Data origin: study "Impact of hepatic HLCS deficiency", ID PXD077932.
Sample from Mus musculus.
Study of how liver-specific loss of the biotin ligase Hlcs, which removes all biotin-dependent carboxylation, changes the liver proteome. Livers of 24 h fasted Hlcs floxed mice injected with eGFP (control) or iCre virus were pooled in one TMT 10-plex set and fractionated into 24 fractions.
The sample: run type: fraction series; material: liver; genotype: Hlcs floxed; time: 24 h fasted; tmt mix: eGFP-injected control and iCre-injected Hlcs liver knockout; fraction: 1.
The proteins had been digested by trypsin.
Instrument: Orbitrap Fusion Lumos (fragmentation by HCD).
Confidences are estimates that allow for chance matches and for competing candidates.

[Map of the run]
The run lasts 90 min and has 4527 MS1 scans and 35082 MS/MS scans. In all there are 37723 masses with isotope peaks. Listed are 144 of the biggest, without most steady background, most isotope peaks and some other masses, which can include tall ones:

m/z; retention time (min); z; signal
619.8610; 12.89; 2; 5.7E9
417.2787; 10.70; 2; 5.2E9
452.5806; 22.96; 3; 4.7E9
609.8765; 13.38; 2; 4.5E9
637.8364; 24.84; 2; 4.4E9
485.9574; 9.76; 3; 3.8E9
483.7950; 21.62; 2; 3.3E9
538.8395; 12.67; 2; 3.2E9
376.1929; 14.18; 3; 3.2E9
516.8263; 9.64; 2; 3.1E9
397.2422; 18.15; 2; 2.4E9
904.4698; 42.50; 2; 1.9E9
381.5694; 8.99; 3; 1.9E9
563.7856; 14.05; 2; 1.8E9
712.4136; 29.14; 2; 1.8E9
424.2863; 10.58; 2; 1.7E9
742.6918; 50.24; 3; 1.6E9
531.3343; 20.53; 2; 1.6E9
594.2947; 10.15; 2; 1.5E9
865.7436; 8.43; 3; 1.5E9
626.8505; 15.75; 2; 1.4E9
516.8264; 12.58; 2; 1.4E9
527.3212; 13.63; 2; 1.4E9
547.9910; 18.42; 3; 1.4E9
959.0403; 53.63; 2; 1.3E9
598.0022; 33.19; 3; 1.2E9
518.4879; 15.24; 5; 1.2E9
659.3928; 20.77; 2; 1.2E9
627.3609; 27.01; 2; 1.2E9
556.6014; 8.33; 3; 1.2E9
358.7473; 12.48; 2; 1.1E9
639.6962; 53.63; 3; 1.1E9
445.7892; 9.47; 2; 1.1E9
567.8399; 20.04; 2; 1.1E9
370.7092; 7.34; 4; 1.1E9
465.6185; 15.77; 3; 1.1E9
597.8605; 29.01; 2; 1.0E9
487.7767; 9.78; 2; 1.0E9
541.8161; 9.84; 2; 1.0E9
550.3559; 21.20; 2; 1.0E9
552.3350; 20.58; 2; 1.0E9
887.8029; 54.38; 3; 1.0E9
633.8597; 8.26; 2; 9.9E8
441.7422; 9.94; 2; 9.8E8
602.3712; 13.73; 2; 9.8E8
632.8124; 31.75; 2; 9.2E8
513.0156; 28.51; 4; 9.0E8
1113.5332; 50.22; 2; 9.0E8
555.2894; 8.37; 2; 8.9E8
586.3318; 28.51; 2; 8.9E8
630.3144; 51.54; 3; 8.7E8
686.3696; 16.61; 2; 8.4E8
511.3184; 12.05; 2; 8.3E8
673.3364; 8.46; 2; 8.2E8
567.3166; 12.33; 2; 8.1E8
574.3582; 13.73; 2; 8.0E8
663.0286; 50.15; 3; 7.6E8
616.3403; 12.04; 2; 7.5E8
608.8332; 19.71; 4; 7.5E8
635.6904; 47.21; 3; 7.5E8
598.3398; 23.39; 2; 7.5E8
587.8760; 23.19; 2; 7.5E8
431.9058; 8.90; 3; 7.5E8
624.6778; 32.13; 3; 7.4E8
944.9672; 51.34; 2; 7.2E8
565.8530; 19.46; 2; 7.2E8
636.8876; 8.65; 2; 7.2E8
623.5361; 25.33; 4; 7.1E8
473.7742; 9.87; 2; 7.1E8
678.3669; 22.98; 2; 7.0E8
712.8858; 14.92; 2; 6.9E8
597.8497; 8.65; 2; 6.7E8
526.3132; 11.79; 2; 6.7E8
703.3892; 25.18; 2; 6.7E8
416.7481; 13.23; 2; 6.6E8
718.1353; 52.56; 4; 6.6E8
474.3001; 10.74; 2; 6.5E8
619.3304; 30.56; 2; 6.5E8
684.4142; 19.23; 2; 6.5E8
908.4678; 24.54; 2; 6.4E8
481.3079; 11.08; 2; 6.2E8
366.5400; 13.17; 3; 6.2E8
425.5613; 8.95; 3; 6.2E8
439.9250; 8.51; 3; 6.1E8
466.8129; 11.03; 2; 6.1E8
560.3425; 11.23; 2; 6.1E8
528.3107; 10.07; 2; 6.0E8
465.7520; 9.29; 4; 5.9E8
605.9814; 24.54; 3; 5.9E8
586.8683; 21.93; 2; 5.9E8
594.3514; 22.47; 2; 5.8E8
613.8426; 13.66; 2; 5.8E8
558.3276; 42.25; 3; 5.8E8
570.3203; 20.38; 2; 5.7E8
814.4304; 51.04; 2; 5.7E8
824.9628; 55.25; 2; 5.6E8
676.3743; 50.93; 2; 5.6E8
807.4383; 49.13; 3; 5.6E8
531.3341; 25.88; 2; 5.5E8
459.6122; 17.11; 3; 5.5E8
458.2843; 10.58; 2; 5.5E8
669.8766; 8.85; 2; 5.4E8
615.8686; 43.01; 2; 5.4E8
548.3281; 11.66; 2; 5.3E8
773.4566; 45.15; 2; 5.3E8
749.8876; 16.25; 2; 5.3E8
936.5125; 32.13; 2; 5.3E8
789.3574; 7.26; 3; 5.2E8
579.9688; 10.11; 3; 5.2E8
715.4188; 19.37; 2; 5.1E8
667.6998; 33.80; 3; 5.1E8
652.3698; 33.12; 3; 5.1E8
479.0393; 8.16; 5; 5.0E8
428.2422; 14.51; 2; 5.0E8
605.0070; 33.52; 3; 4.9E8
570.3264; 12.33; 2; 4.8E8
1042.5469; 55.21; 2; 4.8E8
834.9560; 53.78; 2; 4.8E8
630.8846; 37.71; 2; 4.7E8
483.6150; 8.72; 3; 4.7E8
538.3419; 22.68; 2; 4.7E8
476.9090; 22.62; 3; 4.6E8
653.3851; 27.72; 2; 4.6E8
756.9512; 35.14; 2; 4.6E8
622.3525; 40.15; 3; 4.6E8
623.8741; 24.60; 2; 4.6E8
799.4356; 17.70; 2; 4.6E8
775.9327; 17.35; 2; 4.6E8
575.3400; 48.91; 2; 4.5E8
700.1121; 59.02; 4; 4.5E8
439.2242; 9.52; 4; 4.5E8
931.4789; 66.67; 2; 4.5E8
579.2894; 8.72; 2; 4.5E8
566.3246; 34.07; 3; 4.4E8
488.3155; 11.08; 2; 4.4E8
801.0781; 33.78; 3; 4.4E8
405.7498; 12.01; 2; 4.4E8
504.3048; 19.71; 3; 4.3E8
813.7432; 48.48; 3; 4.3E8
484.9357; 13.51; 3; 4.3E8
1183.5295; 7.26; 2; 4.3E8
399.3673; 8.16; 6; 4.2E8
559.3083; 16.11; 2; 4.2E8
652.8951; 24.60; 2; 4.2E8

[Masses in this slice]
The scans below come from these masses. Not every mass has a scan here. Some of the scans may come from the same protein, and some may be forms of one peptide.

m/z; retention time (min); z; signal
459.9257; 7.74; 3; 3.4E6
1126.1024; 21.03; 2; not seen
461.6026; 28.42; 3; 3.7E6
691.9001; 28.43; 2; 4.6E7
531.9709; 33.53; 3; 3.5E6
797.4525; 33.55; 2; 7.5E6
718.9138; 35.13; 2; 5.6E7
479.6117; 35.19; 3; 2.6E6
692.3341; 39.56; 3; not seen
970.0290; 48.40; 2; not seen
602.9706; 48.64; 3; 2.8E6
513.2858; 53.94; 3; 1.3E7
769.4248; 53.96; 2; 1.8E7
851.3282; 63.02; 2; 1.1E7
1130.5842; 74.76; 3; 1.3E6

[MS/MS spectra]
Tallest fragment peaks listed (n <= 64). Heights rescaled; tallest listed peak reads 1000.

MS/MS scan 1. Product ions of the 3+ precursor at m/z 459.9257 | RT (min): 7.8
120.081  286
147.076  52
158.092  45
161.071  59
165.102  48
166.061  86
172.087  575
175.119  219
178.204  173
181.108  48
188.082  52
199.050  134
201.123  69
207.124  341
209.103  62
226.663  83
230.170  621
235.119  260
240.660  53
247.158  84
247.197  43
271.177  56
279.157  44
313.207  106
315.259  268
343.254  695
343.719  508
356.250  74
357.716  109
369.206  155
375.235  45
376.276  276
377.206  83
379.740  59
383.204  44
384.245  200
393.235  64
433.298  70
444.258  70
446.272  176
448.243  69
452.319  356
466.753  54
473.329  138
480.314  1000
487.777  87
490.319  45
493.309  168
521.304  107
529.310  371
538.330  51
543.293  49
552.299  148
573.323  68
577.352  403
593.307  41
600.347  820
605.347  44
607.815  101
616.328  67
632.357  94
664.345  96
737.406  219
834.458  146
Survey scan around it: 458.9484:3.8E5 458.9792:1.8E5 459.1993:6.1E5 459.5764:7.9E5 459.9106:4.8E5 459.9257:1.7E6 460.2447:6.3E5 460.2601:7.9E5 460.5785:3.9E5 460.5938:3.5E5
Assignment: [TMT6plex]-LHPHAM[Oxidation]ASIR
Probability: 99%
Source protein: All-trans-retinol 13,14-reductase (Retsat, Q64FW2)
Interpreted peaks:
120.081  286 "?"
147.076  52 "?"
158.092  45 "y1-NH3"
161.071  59 "?"
165.102  48 "?"
166.061  86 "?"
172.087  575 "?"
175.119  219 "y1"
178.204  173 "?"
181.108  48 "?"
188.082  52 "?"
199.050  134 "?"
201.123  69 "?"
207.124  341 "?"
209.103  62 "?"
226.663  83 "?"
230.170  621 "intact tag"
235.119  260 "?"
240.660  53 "b2++"
247.158  84 "?"
247.197  43 "?"
271.177  56 "y2-NH3"
279.157  44 "?"
313.207  106 "?"
315.259  268 "a1"
343.254  695 "b1"
343.719  508 "?"
356.250  74 "?"
357.716  109 "b4++"
369.206  155 "?"
375.235  45 "y3"
376.276  276 "?"
377.206  83 "?"
379.740  59 "?"
383.204  44 "?"
384.245  200 "?"
393.235  64 "b5++"
433.298  70 "?"
444.258  70 "?"
446.272  176 "y4"
448.243  69 "?"
452.319  356 "a2"
466.753  54 "b6++"
473.329  138 "?"
480.314  1000 "b2"
487.777  87 "?"
490.319  45 "?"
493.309  168 "?"
521.304  107 "?"
529.310  371 "y5-CH4SO"
538.330  51 "?"
543.293  49 "?"
552.299  148 "?"
573.323  68 "?"
577.352  403 "?"
593.307  41 "y5"
600.347  820 "y6-CH4SO"
605.347  44 "?"
607.815  101 "?"
616.328  67 "?"
632.357  94 "?"
664.345  96 "y6"
737.406  219 "y7-CH4SO"
834.458  146 "y8-CH4SO"

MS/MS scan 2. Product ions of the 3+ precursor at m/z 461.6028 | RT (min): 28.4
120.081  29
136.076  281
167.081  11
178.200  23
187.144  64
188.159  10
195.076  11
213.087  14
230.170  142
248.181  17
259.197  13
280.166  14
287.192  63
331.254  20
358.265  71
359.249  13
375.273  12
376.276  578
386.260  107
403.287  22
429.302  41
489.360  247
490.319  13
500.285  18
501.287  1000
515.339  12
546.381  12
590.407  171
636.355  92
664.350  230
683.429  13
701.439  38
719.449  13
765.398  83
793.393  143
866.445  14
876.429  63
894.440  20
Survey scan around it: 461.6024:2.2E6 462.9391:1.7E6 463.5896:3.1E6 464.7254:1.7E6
Assignment: [TMT6plex]-GVDYETLK[TMT6plex]
Probability: 99%
Source protein: All-trans-retinol 13,14-reductase (Retsat, Q64FW2)
Interpreted peaks:
120.081  29 "?"
136.076  281 "imm Y"
167.081  11 "?"
178.200  23 "?"
187.144  64 "?"
188.159  10 "?"
195.076  11 "?"
213.087  14 "?"
230.170  142 "intact tag"
248.181  17 "?"
259.197  13 "a1"
280.166  14 "?"
287.192  63 "b1"
331.254  20 "?"
358.265  71 "a2"
359.249  13 "y1-NH3"
375.273  12 "?"
376.276  578 "y1"
386.260  107 "b2"
403.287  22 "?"
429.302  41 "?"
489.360  247 "y2"
490.319  13 "?"
500.285  18 "?"
501.287  1000 "b3"
515.339  12 "?"
546.381  12 "?"
590.407  171 "y3"
636.355  92 "a4"
664.350  230 "b4"
683.429  13 "?"
701.439  38 "y4-H2O"
719.449  13 "y4"
765.398  83 "a5"
793.393  143 "b5"
866.445  14 "a6"
876.429  63 "b6-H2O"
894.440  20 "b6"

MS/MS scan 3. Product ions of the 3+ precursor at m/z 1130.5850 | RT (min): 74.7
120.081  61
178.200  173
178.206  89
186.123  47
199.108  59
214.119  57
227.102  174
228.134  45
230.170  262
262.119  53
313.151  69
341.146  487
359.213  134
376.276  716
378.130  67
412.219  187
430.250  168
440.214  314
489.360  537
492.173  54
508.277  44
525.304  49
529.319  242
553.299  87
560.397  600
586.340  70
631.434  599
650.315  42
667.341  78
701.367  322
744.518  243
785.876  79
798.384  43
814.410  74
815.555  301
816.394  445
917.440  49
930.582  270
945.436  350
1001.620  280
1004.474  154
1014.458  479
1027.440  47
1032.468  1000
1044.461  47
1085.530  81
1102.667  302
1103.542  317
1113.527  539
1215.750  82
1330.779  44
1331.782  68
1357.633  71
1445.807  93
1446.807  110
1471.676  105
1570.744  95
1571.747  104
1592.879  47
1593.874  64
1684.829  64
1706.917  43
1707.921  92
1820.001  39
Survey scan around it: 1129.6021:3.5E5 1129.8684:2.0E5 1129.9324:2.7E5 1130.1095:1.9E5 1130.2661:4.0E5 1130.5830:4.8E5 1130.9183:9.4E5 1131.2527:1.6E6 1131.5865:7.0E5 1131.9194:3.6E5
Assignment: [TMT6plex]-EAVGDDESVPENVLNFDDLTADALAALK[TMT6plex]
Probability: 99%
Source protein: Serine--tRNA ligase, cytoplasmic (Sars1, P26638)
Interpreted peaks:
120.081  61 "imm F"
178.200  173 "?"
178.206  89 "?"
186.123  47 "int NV-CO"
199.108  59 "int PE-CO"
214.119  57 "int NV"
227.102  174 "int PE"
228.134  45 "int LN"
230.170  262 "intact tag"
262.119  53 "int NF"
313.151  69 "?"
341.146  487 "int PEN"
359.213  134 "b1"
376.276  716 "y1"
378.130  67 "int FDD"
412.219  187 "?"
430.250  168 "b2"
440.214  314 "int VPEN"
489.360  537 "y2"
492.173  54 "int NFDD"
508.277  44 "?"
525.304  49 "?"
529.319  242 "b3"
553.299  87 "int PENVL"
560.397  600 "y3"
586.340  70 "b4"
631.434  599 "y4"
650.315  42 "?"
667.341  78 "int PENVLN"
701.367  322 "b5"
744.518  243 "y5"
785.876  79 "?"
798.384  43 "b6-H2O"
814.410  74 "?"
815.555  301 "y6"
816.394  445 "b6"
917.440  49 "a7"
930.582  270 "y7"
945.436  350 "b7"
1001.620  280 "y8"
1004.474  154 "a8"
1014.458  479 "b8-H2O"
1027.440  47 "?"
1032.468  1000 "b8"
1044.461  47 "?"
1085.530  81 "?"
1102.667  302 "y9"
1103.542  317 "?"
1113.527  539 "b9-H2O"
1215.750  82 "y10"
1330.779  44 "y11"
1331.782  68 "y11 isotope"
1357.633  71 "b11"
1445.807  93 "y12"
1446.807  110 "y12 isotope"
1471.676  105 "b12"
1570.744  95 "b13"
1571.747  104 "b13 isotope"
1592.879  47 "y13"
1593.874  64 "y13 isotope"
1684.829  64 "?"
1706.917  43 "y14"
1707.921  92 "?"
1820.001  39 "y15"

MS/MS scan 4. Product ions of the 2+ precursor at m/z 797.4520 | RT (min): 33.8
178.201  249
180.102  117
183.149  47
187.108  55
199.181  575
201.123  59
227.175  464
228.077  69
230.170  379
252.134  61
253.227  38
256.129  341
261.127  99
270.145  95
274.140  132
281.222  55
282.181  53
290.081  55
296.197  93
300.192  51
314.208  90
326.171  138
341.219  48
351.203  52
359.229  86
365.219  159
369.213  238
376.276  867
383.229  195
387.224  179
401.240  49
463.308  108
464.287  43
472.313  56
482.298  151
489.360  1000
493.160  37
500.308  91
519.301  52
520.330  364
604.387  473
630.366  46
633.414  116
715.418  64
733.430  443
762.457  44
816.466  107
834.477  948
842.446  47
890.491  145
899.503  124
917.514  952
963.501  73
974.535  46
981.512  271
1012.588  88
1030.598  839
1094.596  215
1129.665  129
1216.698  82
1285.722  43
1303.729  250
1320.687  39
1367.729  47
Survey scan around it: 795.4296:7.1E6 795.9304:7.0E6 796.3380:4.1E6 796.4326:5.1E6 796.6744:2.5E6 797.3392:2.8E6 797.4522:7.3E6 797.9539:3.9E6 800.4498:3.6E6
Assignment: IISSVIM[Oxidation]TEDIK[TMT6plex]
Probability: 99%
Source protein: Eukaryotic translation initiation factor 4 gamma 1 (Eif4g1, Q6NZJ6)
Interpreted peaks:
178.201  249 "?"
180.102  117 "?"
183.149  47 "?"
187.108  55 "int SV"
199.181  575 "a2"
201.123  59 "int IS"
227.175  464 "b2"
228.077  69 "?"
230.170  379 "intact tag"
252.134  61 "?"
253.227  38 "?"
256.129  341 "int SSV-H2O"
261.127  99 "int IM[Oxidation]"
270.145  95 "?"
274.140  132 "int SSV"
281.222  55 "?"
282.181  53 "int SVI-H2O"
290.081  55 "?"
296.197  93 "b3-H2O"
300.192  51 "int SVI"
314.208  90 "b3"
326.171  138 "?"
341.219  48 "?"
351.203  52 "?"
359.229  86 "?"
365.219  159 "?"
369.213  238 "?"
376.276  867 "y1"
383.229  195 "b4-H2O"
387.224  179 "int ISSV"
401.240  49 "b4"
463.308  108 "?"
464.287  43 "?"
472.313  56 "a5"
482.298  151 "b5-H2O"
489.360  1000 "y2"
493.160  37 "int M[Oxidation]TED"
500.308  91 "b5"
519.301  52 "?"
520.330  364 "?"
604.387  473 "y3"
630.366  46 "?"
633.414  116 "?"
715.418  64 "y4-H2O"
733.430  443 "y4"
762.457  44 "?"
816.466  107 "y5-H2O"
834.477  948 "y5"
842.446  47 "?"
890.491  145 "?"
899.503  124 "?"
917.514  952 "y6-CH4SO"
963.501  73 "y6-H2O"
974.535  46 "?"
981.512  271 "y6"
1012.588  88 "?"
1030.598  839 "y7-CH4SO"
1094.596  215 "y7"
1129.665  129 "y8-CH4SO"
1216.698  82 "y9-CH4SO"
1285.722  43 "?"
1303.729  250 "y10-CH4SO"
1320.687  39 "?"
1367.729  47 "y10"

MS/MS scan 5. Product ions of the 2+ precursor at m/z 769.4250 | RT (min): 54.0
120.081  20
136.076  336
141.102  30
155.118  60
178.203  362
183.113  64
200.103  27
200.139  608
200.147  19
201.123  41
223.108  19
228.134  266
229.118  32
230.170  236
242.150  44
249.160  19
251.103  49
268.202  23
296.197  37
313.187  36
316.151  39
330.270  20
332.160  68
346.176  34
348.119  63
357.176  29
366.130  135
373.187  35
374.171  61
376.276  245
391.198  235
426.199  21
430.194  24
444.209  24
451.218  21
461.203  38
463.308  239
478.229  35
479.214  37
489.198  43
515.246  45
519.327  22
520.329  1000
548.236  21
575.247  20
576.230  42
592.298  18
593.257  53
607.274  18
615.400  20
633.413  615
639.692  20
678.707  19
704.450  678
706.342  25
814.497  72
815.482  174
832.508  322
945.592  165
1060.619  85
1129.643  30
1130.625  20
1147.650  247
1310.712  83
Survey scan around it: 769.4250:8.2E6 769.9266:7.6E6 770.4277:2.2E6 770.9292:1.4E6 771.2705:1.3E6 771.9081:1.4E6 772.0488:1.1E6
Assignment: NLYSDLQALGSK[TMT6plex]
Probability: 99%
Source protein: All-trans-retinol 13,14-reductase (Retsat, Q64FW2)
Interpreted peaks:
120.081  20 "?"
136.076  336 "imm Y"
141.102  30 "?"
155.118  60 "?"
178.203  362 "?"
183.113  64 "?"
200.103  27 "int QA"
200.139  608 "a2"
200.147  19 "?"
201.123  41 "int DL-CO"
223.108  19 "int YS-CO"
228.134  266 "b2"
229.118  32 "int DL"
230.170  236 "intact tag"
242.150  44 "int LQ"
249.160  19 "?"
251.103  49 "int YS"
268.202  23 "?"
296.197  37 "?"
313.187  36 "int LQA"
316.151  39 "int SDL"
330.270  20 "?"
332.160  68 "?"
346.176  34 "?"
348.119  63 "int YSD-H2O"
357.176  29 "int DLQ"
366.130  135 "int YSD"
373.187  35 "b3-H2O"
374.171  61 "b3-NH3"
376.276  245 "y1"
391.198  235 "b3"
426.199  21 "?"
430.194  24 "?"
444.209  24 "int SDLQ"
451.218  21 "?"
461.203  38 "b4-NH3"
463.308  239 "y2"
478.229  35 "b4"
479.214  37 "int LYSD"
489.198  43 "?"
515.246  45 "?"
519.327  22 "?"
520.329  1000 "y3"
548.236  21 "?"
575.247  20 "b5-H2O"
576.230  42 "b5-NH3"
592.298  18 "?"
593.257  53 "b5"
607.274  18 "?"
615.400  20 "y4-H2O"
633.413  615 "y4"
639.692  20 "?"
678.707  19 "?"
704.450  678 "y5"
706.342  25 "b6"
814.497  72 "y6-H2O"
815.482  174 "y6-NH3"
832.508  322 "y6"
945.592  165 "y7"
1060.619  85 "y8"
1129.643  30 "y9-H2O"
1130.625  20 "y9-NH3"
1147.650  247 "y9"
1310.712  83 "y10"

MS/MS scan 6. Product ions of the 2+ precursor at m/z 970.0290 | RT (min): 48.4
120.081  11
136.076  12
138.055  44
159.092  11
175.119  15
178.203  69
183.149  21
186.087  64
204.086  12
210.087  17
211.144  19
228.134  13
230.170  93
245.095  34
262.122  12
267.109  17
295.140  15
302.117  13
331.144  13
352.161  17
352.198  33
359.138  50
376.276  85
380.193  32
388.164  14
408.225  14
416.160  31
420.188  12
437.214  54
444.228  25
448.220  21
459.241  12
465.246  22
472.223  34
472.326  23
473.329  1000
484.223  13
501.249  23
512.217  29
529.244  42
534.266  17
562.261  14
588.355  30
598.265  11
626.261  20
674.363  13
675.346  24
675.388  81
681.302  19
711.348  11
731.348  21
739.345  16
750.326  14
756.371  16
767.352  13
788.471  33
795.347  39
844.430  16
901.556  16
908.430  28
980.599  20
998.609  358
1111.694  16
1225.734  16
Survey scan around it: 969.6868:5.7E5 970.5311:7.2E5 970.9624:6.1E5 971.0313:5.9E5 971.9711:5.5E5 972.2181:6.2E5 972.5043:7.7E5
Assignment: unidentified

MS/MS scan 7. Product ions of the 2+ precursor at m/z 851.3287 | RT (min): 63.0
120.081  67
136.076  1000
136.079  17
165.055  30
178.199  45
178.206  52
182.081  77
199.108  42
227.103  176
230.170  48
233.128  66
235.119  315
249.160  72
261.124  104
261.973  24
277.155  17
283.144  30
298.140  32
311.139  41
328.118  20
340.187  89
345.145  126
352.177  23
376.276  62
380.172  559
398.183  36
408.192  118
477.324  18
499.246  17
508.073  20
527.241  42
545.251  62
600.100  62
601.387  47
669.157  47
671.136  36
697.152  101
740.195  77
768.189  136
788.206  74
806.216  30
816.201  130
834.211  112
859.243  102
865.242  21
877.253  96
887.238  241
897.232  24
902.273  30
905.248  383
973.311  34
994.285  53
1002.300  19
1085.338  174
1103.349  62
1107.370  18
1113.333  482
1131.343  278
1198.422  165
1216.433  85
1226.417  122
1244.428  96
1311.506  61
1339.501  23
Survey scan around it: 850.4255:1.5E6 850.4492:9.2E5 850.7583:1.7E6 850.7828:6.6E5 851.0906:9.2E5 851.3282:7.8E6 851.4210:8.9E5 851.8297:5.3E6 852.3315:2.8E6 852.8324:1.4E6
Assignment: no reliable match

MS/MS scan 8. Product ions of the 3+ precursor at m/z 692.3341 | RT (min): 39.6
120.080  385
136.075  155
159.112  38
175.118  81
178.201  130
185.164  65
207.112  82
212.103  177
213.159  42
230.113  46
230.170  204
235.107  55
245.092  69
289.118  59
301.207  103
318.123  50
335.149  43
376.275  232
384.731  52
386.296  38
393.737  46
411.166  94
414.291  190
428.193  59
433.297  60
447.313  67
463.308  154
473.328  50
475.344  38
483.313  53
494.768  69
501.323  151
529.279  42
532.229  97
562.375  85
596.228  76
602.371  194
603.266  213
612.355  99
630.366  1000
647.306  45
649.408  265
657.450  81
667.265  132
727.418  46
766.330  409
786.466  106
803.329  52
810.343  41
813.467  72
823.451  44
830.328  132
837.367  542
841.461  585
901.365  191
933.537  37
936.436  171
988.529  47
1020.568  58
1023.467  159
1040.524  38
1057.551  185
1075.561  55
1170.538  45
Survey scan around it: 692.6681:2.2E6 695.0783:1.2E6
Assignment: [TMT6plex]-AISEPNFSVAYANM[Oxidation]C[Carbamidomethyl]R
Probability: 99%
Source protein: Eukaryotic translation initiation factor 4 gamma 1 (Eif4g1, Q6NZJ6)
Interpreted peaks:
120.080  385 "imm F"
136.075  155 "imm Y"
159.112  38 "?"
175.118  81 "y1"
178.201  130 "?"
185.164  65 "?"
207.112  82 "int FS-CO"
212.103  177 "int PN"
213.159  42 "?"
230.113  46 "?"
230.170  204 "intact tag"
235.107  55 "int FS"
245.092  69 "?"
289.118  59 "?"
301.207  103 "b1"
318.123  50 "y2-NH3"
335.149  43 "y2"
376.275  232 "?"
384.731  52 "?"
386.296  38 "a2"
393.737  46 "?"
411.166  94 "?"
414.291  190 "b2"
428.193  59 "?"
433.297  60 "?"
447.313  67 "?"
463.308  154 "?"
473.328  50 "a3"
475.344  38 "?"
483.313  53 "b3-H2O"
494.768  69 "?"
501.323  151 "b3"
529.279  42 "?"
532.229  97 "y4-CH4SO"
562.375  85 "?"
596.228  76 "y4"
602.371  194 "a4"
603.266  213 "y5-CH4SO"
612.355  99 "b4-H2O"
630.366  1000 "b4"
647.306  45 "?"
649.408  265 "?"
657.450  81 "?"
667.265  132 "y5"
727.418  46 "b5"
766.330  409 "y6-CH4SO"
786.466  106 "?"
803.329  52 "?"
810.343  41 "?"
813.467  72 "a6"
823.451  44 "b6-H2O"
830.328  132 "y6"
837.367  542 "y7-CH4SO"
841.461  585 "b6"
901.365  191 "y7"
933.537  37 "?"
936.436  171 "y8-CH4SO"
988.529  47 "b7"
1020.568  58 "?"
1023.467  159 "y9-CH4SO"
1040.524  38 "?"
1057.551  185 "b8-H2O"
1075.561  55 "b8"
1170.538  45 "y10-CH4SO"

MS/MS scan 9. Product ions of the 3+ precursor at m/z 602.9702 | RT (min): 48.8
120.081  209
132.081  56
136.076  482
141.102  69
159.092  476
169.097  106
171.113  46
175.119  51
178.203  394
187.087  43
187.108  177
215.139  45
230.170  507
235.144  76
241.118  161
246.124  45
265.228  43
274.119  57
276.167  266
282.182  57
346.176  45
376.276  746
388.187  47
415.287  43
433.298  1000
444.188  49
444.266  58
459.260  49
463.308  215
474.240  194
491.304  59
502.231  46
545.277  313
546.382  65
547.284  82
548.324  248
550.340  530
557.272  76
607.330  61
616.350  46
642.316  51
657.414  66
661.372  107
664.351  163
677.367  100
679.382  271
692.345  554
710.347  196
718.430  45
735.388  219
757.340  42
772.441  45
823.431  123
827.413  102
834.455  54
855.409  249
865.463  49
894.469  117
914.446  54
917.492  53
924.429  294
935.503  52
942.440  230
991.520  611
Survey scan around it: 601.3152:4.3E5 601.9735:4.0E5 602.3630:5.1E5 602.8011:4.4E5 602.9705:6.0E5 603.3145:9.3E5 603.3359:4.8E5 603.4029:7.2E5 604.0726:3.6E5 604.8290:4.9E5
Assignment: [TMT6plex]-EDAFYSWESSK[TMT6plex]
Probability: 99%
Source protein: Eukaryotic translation initiation factor 4 gamma 1 (Eif4g1, Q6NZJ6)
Interpreted peaks:
120.081  209 "imm F"
132.081  56 "?"
136.076  482 "imm Y"
141.102  69 "?"
159.092  476 "imm W"
169.097  106 "?"
171.113  46 "?"
175.119  51 "?"
178.203  394 "?"
187.087  43 "?"
187.108  177 "?"
215.139  45 "?"
230.170  507 "intact tag"
235.144  76 "?"
241.118  161 "?"
246.124  45 "int SW-CO"
265.228  43 "?"
274.119  57 "int SW"
276.167  266 "?"
282.182  57 "?"
346.176  45 "?"
376.276  746 "y1"
388.187  47 "?"
415.287  43 "?"
433.298  1000 "?"
444.188  49 "?"
444.266  58 "?"
459.260  49 "?"
463.308  215 "y2"
474.240  194 "b2"
491.304  59 "?"
502.231  46 "?"
545.277  313 "b3"
546.382  65 "?"
547.284  82 "?"
548.324  248 "?"
550.340  530 "y3"
557.272  76 "?"
607.330  61 "?"
616.350  46 "?"
642.316  51 "?"
657.414  66 "?"
661.372  107 "y4-H2O"
664.351  163 "a4"
677.367  100 "?"
679.382  271 "y4"
692.345  554 "b4"
710.347  196 "?"
718.430  45 "?"
735.388  219 "?"
757.340  42 "?"
772.441  45 "?"
823.431  123 "?"
827.413  102 "a5"
834.455  54 "?"
855.409  249 "b5"
865.463  49 "y5"
894.469  117 "?"
914.446  54 "a6"
917.492  53 "?"
924.429  294 "b6-H2O"
935.503  52 "?"
942.440  230 "b6"
991.520  611 "?"

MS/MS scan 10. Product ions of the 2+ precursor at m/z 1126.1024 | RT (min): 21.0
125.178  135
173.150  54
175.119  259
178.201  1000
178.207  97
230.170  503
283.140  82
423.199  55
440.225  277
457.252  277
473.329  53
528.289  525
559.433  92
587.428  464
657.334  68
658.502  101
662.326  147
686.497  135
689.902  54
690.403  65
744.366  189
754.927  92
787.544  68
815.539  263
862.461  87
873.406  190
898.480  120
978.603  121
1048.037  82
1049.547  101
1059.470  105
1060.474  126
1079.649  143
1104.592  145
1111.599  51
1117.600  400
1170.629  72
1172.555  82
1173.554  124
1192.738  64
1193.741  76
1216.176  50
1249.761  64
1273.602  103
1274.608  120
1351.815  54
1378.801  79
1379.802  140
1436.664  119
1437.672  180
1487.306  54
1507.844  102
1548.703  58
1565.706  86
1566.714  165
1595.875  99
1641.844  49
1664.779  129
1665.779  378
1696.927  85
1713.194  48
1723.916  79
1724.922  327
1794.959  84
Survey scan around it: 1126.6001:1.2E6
Assignment: [TMT6plex]-K[TMT6plex]VEYTLGEESEAPGQR
Probability: 99%
Source protein: Eukaryotic translation initiation factor 4 gamma 1 (Eif4g1, Q6NZJ6)
Interpreted peaks:
125.178  135 "?"
173.150  54 "?"
175.119  259 "y1"
178.201  1000 "?"
178.207  97 "?"
230.170  503 "intact tag"
283.140  82 "int PGQ"
423.199  55 "?"
440.225  277 "y4-NH3"
457.252  277 "y4"
473.329  53 "?"
528.289  525 "y5"
559.433  92 "a1"
587.428  464 "b1"
657.334  68 "y6"
658.502  101 "a2"
662.326  147 "?"
686.497  135 "b2"
689.902  54 "b8++"
690.403  65 "b8++ isotope"
744.366  189 "y7"
754.927  92 "?"
787.544  68 "a3"
815.539  263 "b3"
862.461  87 "b11++"
873.406  190 "y8"
898.480  120 "?"
978.603  121 "b4"
1048.037  82 "?"
1049.547  101 "?"
1059.470  105 "y10"
1060.474  126 "y10 isotope"
1079.649  143 "b5"
1104.592  145 "?"
1111.599  51 "?"
1117.600  400 "p-NH3++"
1170.629  72 "?"
1172.555  82 "y11"
1173.554  124 "?"
1192.738  64 "b6"
1193.741  76 "b6 isotope"
1216.176  50 "?"
1249.761  64 "b7"
1273.602  103 "y12"
1274.608  120 "y12 isotope"
1351.815  54 "?"
1378.801  79 "b8"
1379.802  140 "?"
1436.664  119 "y13"
1437.672  180 "y13 isotope"
1487.306  54 "?"
1507.844  102 "b9"
1548.703  58 "?"
1565.706  86 "y14"
1566.714  165 "?"
1595.875  99 "?"
1641.844  49 "?"
1664.779  129 "y15"
1665.779  378 "?"
1696.927  85 "?"
1713.194  48 "?"
1723.916  79 "b11"
1724.922  327 "?"
1794.959  84 "b12"

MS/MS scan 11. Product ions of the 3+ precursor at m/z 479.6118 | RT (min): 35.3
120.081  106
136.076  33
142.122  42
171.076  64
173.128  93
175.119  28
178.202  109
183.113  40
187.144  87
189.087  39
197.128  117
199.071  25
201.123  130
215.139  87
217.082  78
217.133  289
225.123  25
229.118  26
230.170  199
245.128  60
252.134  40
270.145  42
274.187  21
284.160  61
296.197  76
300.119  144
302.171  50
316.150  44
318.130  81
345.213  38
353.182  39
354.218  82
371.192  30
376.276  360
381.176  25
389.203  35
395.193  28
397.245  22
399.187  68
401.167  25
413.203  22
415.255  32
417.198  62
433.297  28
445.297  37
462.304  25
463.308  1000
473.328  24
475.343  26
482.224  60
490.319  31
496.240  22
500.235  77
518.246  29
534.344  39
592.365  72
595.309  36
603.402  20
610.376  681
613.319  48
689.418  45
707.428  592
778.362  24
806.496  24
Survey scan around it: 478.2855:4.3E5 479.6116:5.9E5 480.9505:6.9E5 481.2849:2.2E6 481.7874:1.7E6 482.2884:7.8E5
Assignment: ITVTSEVPFSK[TMT6plex]
Probability: 99%
Source protein: Large ribosomal subunit protein eL22 (Rpl22, P67984)
Interpreted peaks:
120.081  106 "imm F"
136.076  33 "?"
142.122  42 "?"
171.076  64 "int TS-H2O"
173.128  93 "int TV-CO"
175.119  28 "?"
178.202  109 "?"
183.113  40 "int TV-H2O"
187.144  87 "a2"
189.087  39 "int TS"
197.128  117 "b2-H2O"
199.071  25 "int SE-H2O"
201.123  130 "int TV"
215.139  87 "b2"
217.082  78 "int SE"
217.133  289 "int PF-CO"
225.123  25 "?"
229.118  26 "int EV"
230.170  199 "intact tag"
245.128  60 "int PF"
252.134  40 "?"
270.145  42 "?"
274.187  21 "?"
284.160  61 "int TVT-H2O"
296.197  76 "b3-H2O"
300.119  144 "int TSE-H2O"
302.171  50 "int TVT"
316.150  44 "int SEV"
318.130  81 "int TSE"
345.213  38 "y4-H2O++"
353.182  39 "?"
354.218  82 "y4++"
371.192  30 "?"
376.276  360 "y1"
381.176  25 "?"
389.203  35 "int TVTS"
395.193  28 "?"
397.245  22 "b4-H2O"
399.187  68 "?"
401.167  25 "?"
413.203  22 "int SEVP"
415.255  32 "b4"
417.198  62 "int VTSE"
433.297  28 "?"
445.297  37 "y2-H2O"
462.304  25 "?"
463.308  1000 "y2"
473.328  24 "?"
475.343  26 "?"
482.224  60 "?"
490.319  31 "?"
496.240  22 "?"
500.235  77 "?"
518.246  29 "?"
534.344  39 "?"
592.365  72 "y3-H2O"
595.309  36 "?"
603.402  20 "?"
610.376  681 "y3"
613.319  48 "b6-H2O"
689.418  45 "y4-H2O"
707.428  592 "y4"
778.362  24 "?"
806.496  24 "y5"

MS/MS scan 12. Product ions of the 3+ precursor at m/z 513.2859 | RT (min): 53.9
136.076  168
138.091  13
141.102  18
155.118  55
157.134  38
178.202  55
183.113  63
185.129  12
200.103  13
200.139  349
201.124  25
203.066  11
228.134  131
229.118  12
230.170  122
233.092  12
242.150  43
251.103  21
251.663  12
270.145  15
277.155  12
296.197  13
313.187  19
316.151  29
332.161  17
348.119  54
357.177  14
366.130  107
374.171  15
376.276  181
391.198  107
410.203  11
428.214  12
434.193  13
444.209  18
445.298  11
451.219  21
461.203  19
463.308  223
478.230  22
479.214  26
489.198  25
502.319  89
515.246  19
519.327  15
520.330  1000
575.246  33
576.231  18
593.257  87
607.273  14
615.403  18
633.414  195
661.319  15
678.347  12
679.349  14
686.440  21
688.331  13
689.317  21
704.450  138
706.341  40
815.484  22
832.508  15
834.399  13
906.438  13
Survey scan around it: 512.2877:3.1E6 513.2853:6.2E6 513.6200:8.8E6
Same neutral mass as scan 5, in a different charge state and at about the same time. Shared peaks include scan 5's b5, b6, y1, y2, y3, y4, y5 and y6.
Assignment: NLYSDLQALGSK[TMT6plex]
Probability: 99%
Source protein: All-trans-retinol 13,14-reductase (Retsat, Q64FW2)
Interpreted peaks:
136.076  168 "imm Y"
138.091  13 "?"
141.102  18 "?"
155.118  55 "?"
157.134  38 "int AL-CO"
178.202  55 "?"
183.113  63 "?"
185.129  12 "int AL"
200.103  13 "int QA"
200.139  349 "a2"
201.124  25 "int DL-CO"
203.066  11 "int SD"
228.134  131 "b2"
229.118  12 "int DL"
230.170  122 "intact tag"
233.092  12 "int YS-H2O"
242.150  43 "int LQ"
251.103  21 "int YS"
251.663  12 "y3-H2O++"
270.145  15 "?"
277.155  12 "int LY"
296.197  13 "?"
313.187  19 "int LQA"
316.151  29 "int SDL"
332.161  17 "?"
348.119  54 "int YSD-H2O"
357.177  14 "int DLQ"
366.130  107 "int YSD"
374.171  15 "b3-NH3"
376.276  181 "y1"
391.198  107 "b3"
410.203  11 "?"
428.214  12 "int DLQA"
434.193  13 "?"
444.209  18 "int SDLQ"
445.298  11 "y2-H2O"
451.219  21 "?"
461.203  19 "b4-NH3"
463.308  223 "y2"
478.230  22 "b4"
479.214  26 "int LYSD"
489.198  25 "?"
502.319  89 "y3-H2O"
515.246  19 "?"
519.327  15 "?"
520.330  1000 "y3"
575.246  33 "b5-H2O"
576.231  18 "b5-NH3"
593.257  87 "b5"
607.273  14 "?"
615.403  18 "y4-H2O"
633.414  195 "y4"
661.319  15 "?"
678.347  12 "a6"
679.349  14 "?"
686.440  21 "y5-H2O"
688.331  13 "b6-H2O"
689.317  21 "b6-NH3"
704.450  138 "y5"
706.341  40 "b6"
815.484  22 "y6-NH3"
832.508  15 "y6"
834.399  13 "b7"
906.438  13 "?"

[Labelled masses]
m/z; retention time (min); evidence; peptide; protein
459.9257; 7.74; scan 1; [TMT6plex]-LHPHAM[Oxidation]ASIR; Retsat
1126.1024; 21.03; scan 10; [TMT6plex]-K[TMT6plex]VEYTLGEESEAPGQR; Eif4g1
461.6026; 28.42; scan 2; [TMT6plex]-GVDYETLK[TMT6plex]; Retsat
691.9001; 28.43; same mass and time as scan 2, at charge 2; [TMT6plex]-GVDYETLK[TMT6plex]; Retsat
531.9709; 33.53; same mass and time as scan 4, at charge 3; IISSVIM[Oxidation]TEDIK[TMT6plex]; Eif4g1
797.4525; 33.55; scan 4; IISSVIM[Oxidation]TEDIK[TMT6plex]; Eif4g1
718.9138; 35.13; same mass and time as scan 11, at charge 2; ITVTSEVPFSK[TMT6plex]; Rpl22
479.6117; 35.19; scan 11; ITVTSEVPFSK[TMT6plex]; Rpl22
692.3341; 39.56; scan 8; [TMT6plex]-AISEPNFSVAYANM[Oxidation]C[Carbamidomethyl]R; Eif4g1
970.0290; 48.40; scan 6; not assigned; -
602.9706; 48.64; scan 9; [TMT6plex]-EDAFYSWESSK[TMT6plex]; Eif4g1
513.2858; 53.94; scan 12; NLYSDLQALGSK[TMT6plex]; Retsat
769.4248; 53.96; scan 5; NLYSDLQALGSK[TMT6plex]; Retsat
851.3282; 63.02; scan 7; not assigned; -
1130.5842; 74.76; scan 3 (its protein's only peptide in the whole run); [TMT6plex]-EAVGDDESVPENVLNFDDLTADALAALK[TMT6plex]; Sars1 (rests on one peptide)

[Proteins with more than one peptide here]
- Scans 1, 2, 5 and 12: 3 peptides of All-trans-retinol 13,14-reductase (Retsat, Q64FW2). These scans cover residues 482-489, 543-552 and 590-601 of its 609 residues.
- Scans 4, 8, 9 and 10: 4 peptides of Eukaryotic translation initiation factor 4 gamma 1 (Eif4g1, Q6NZJ6). These scans cover residues 719-730, 809-824, 1421-1436 and 1557-1567 of its 1600 residues.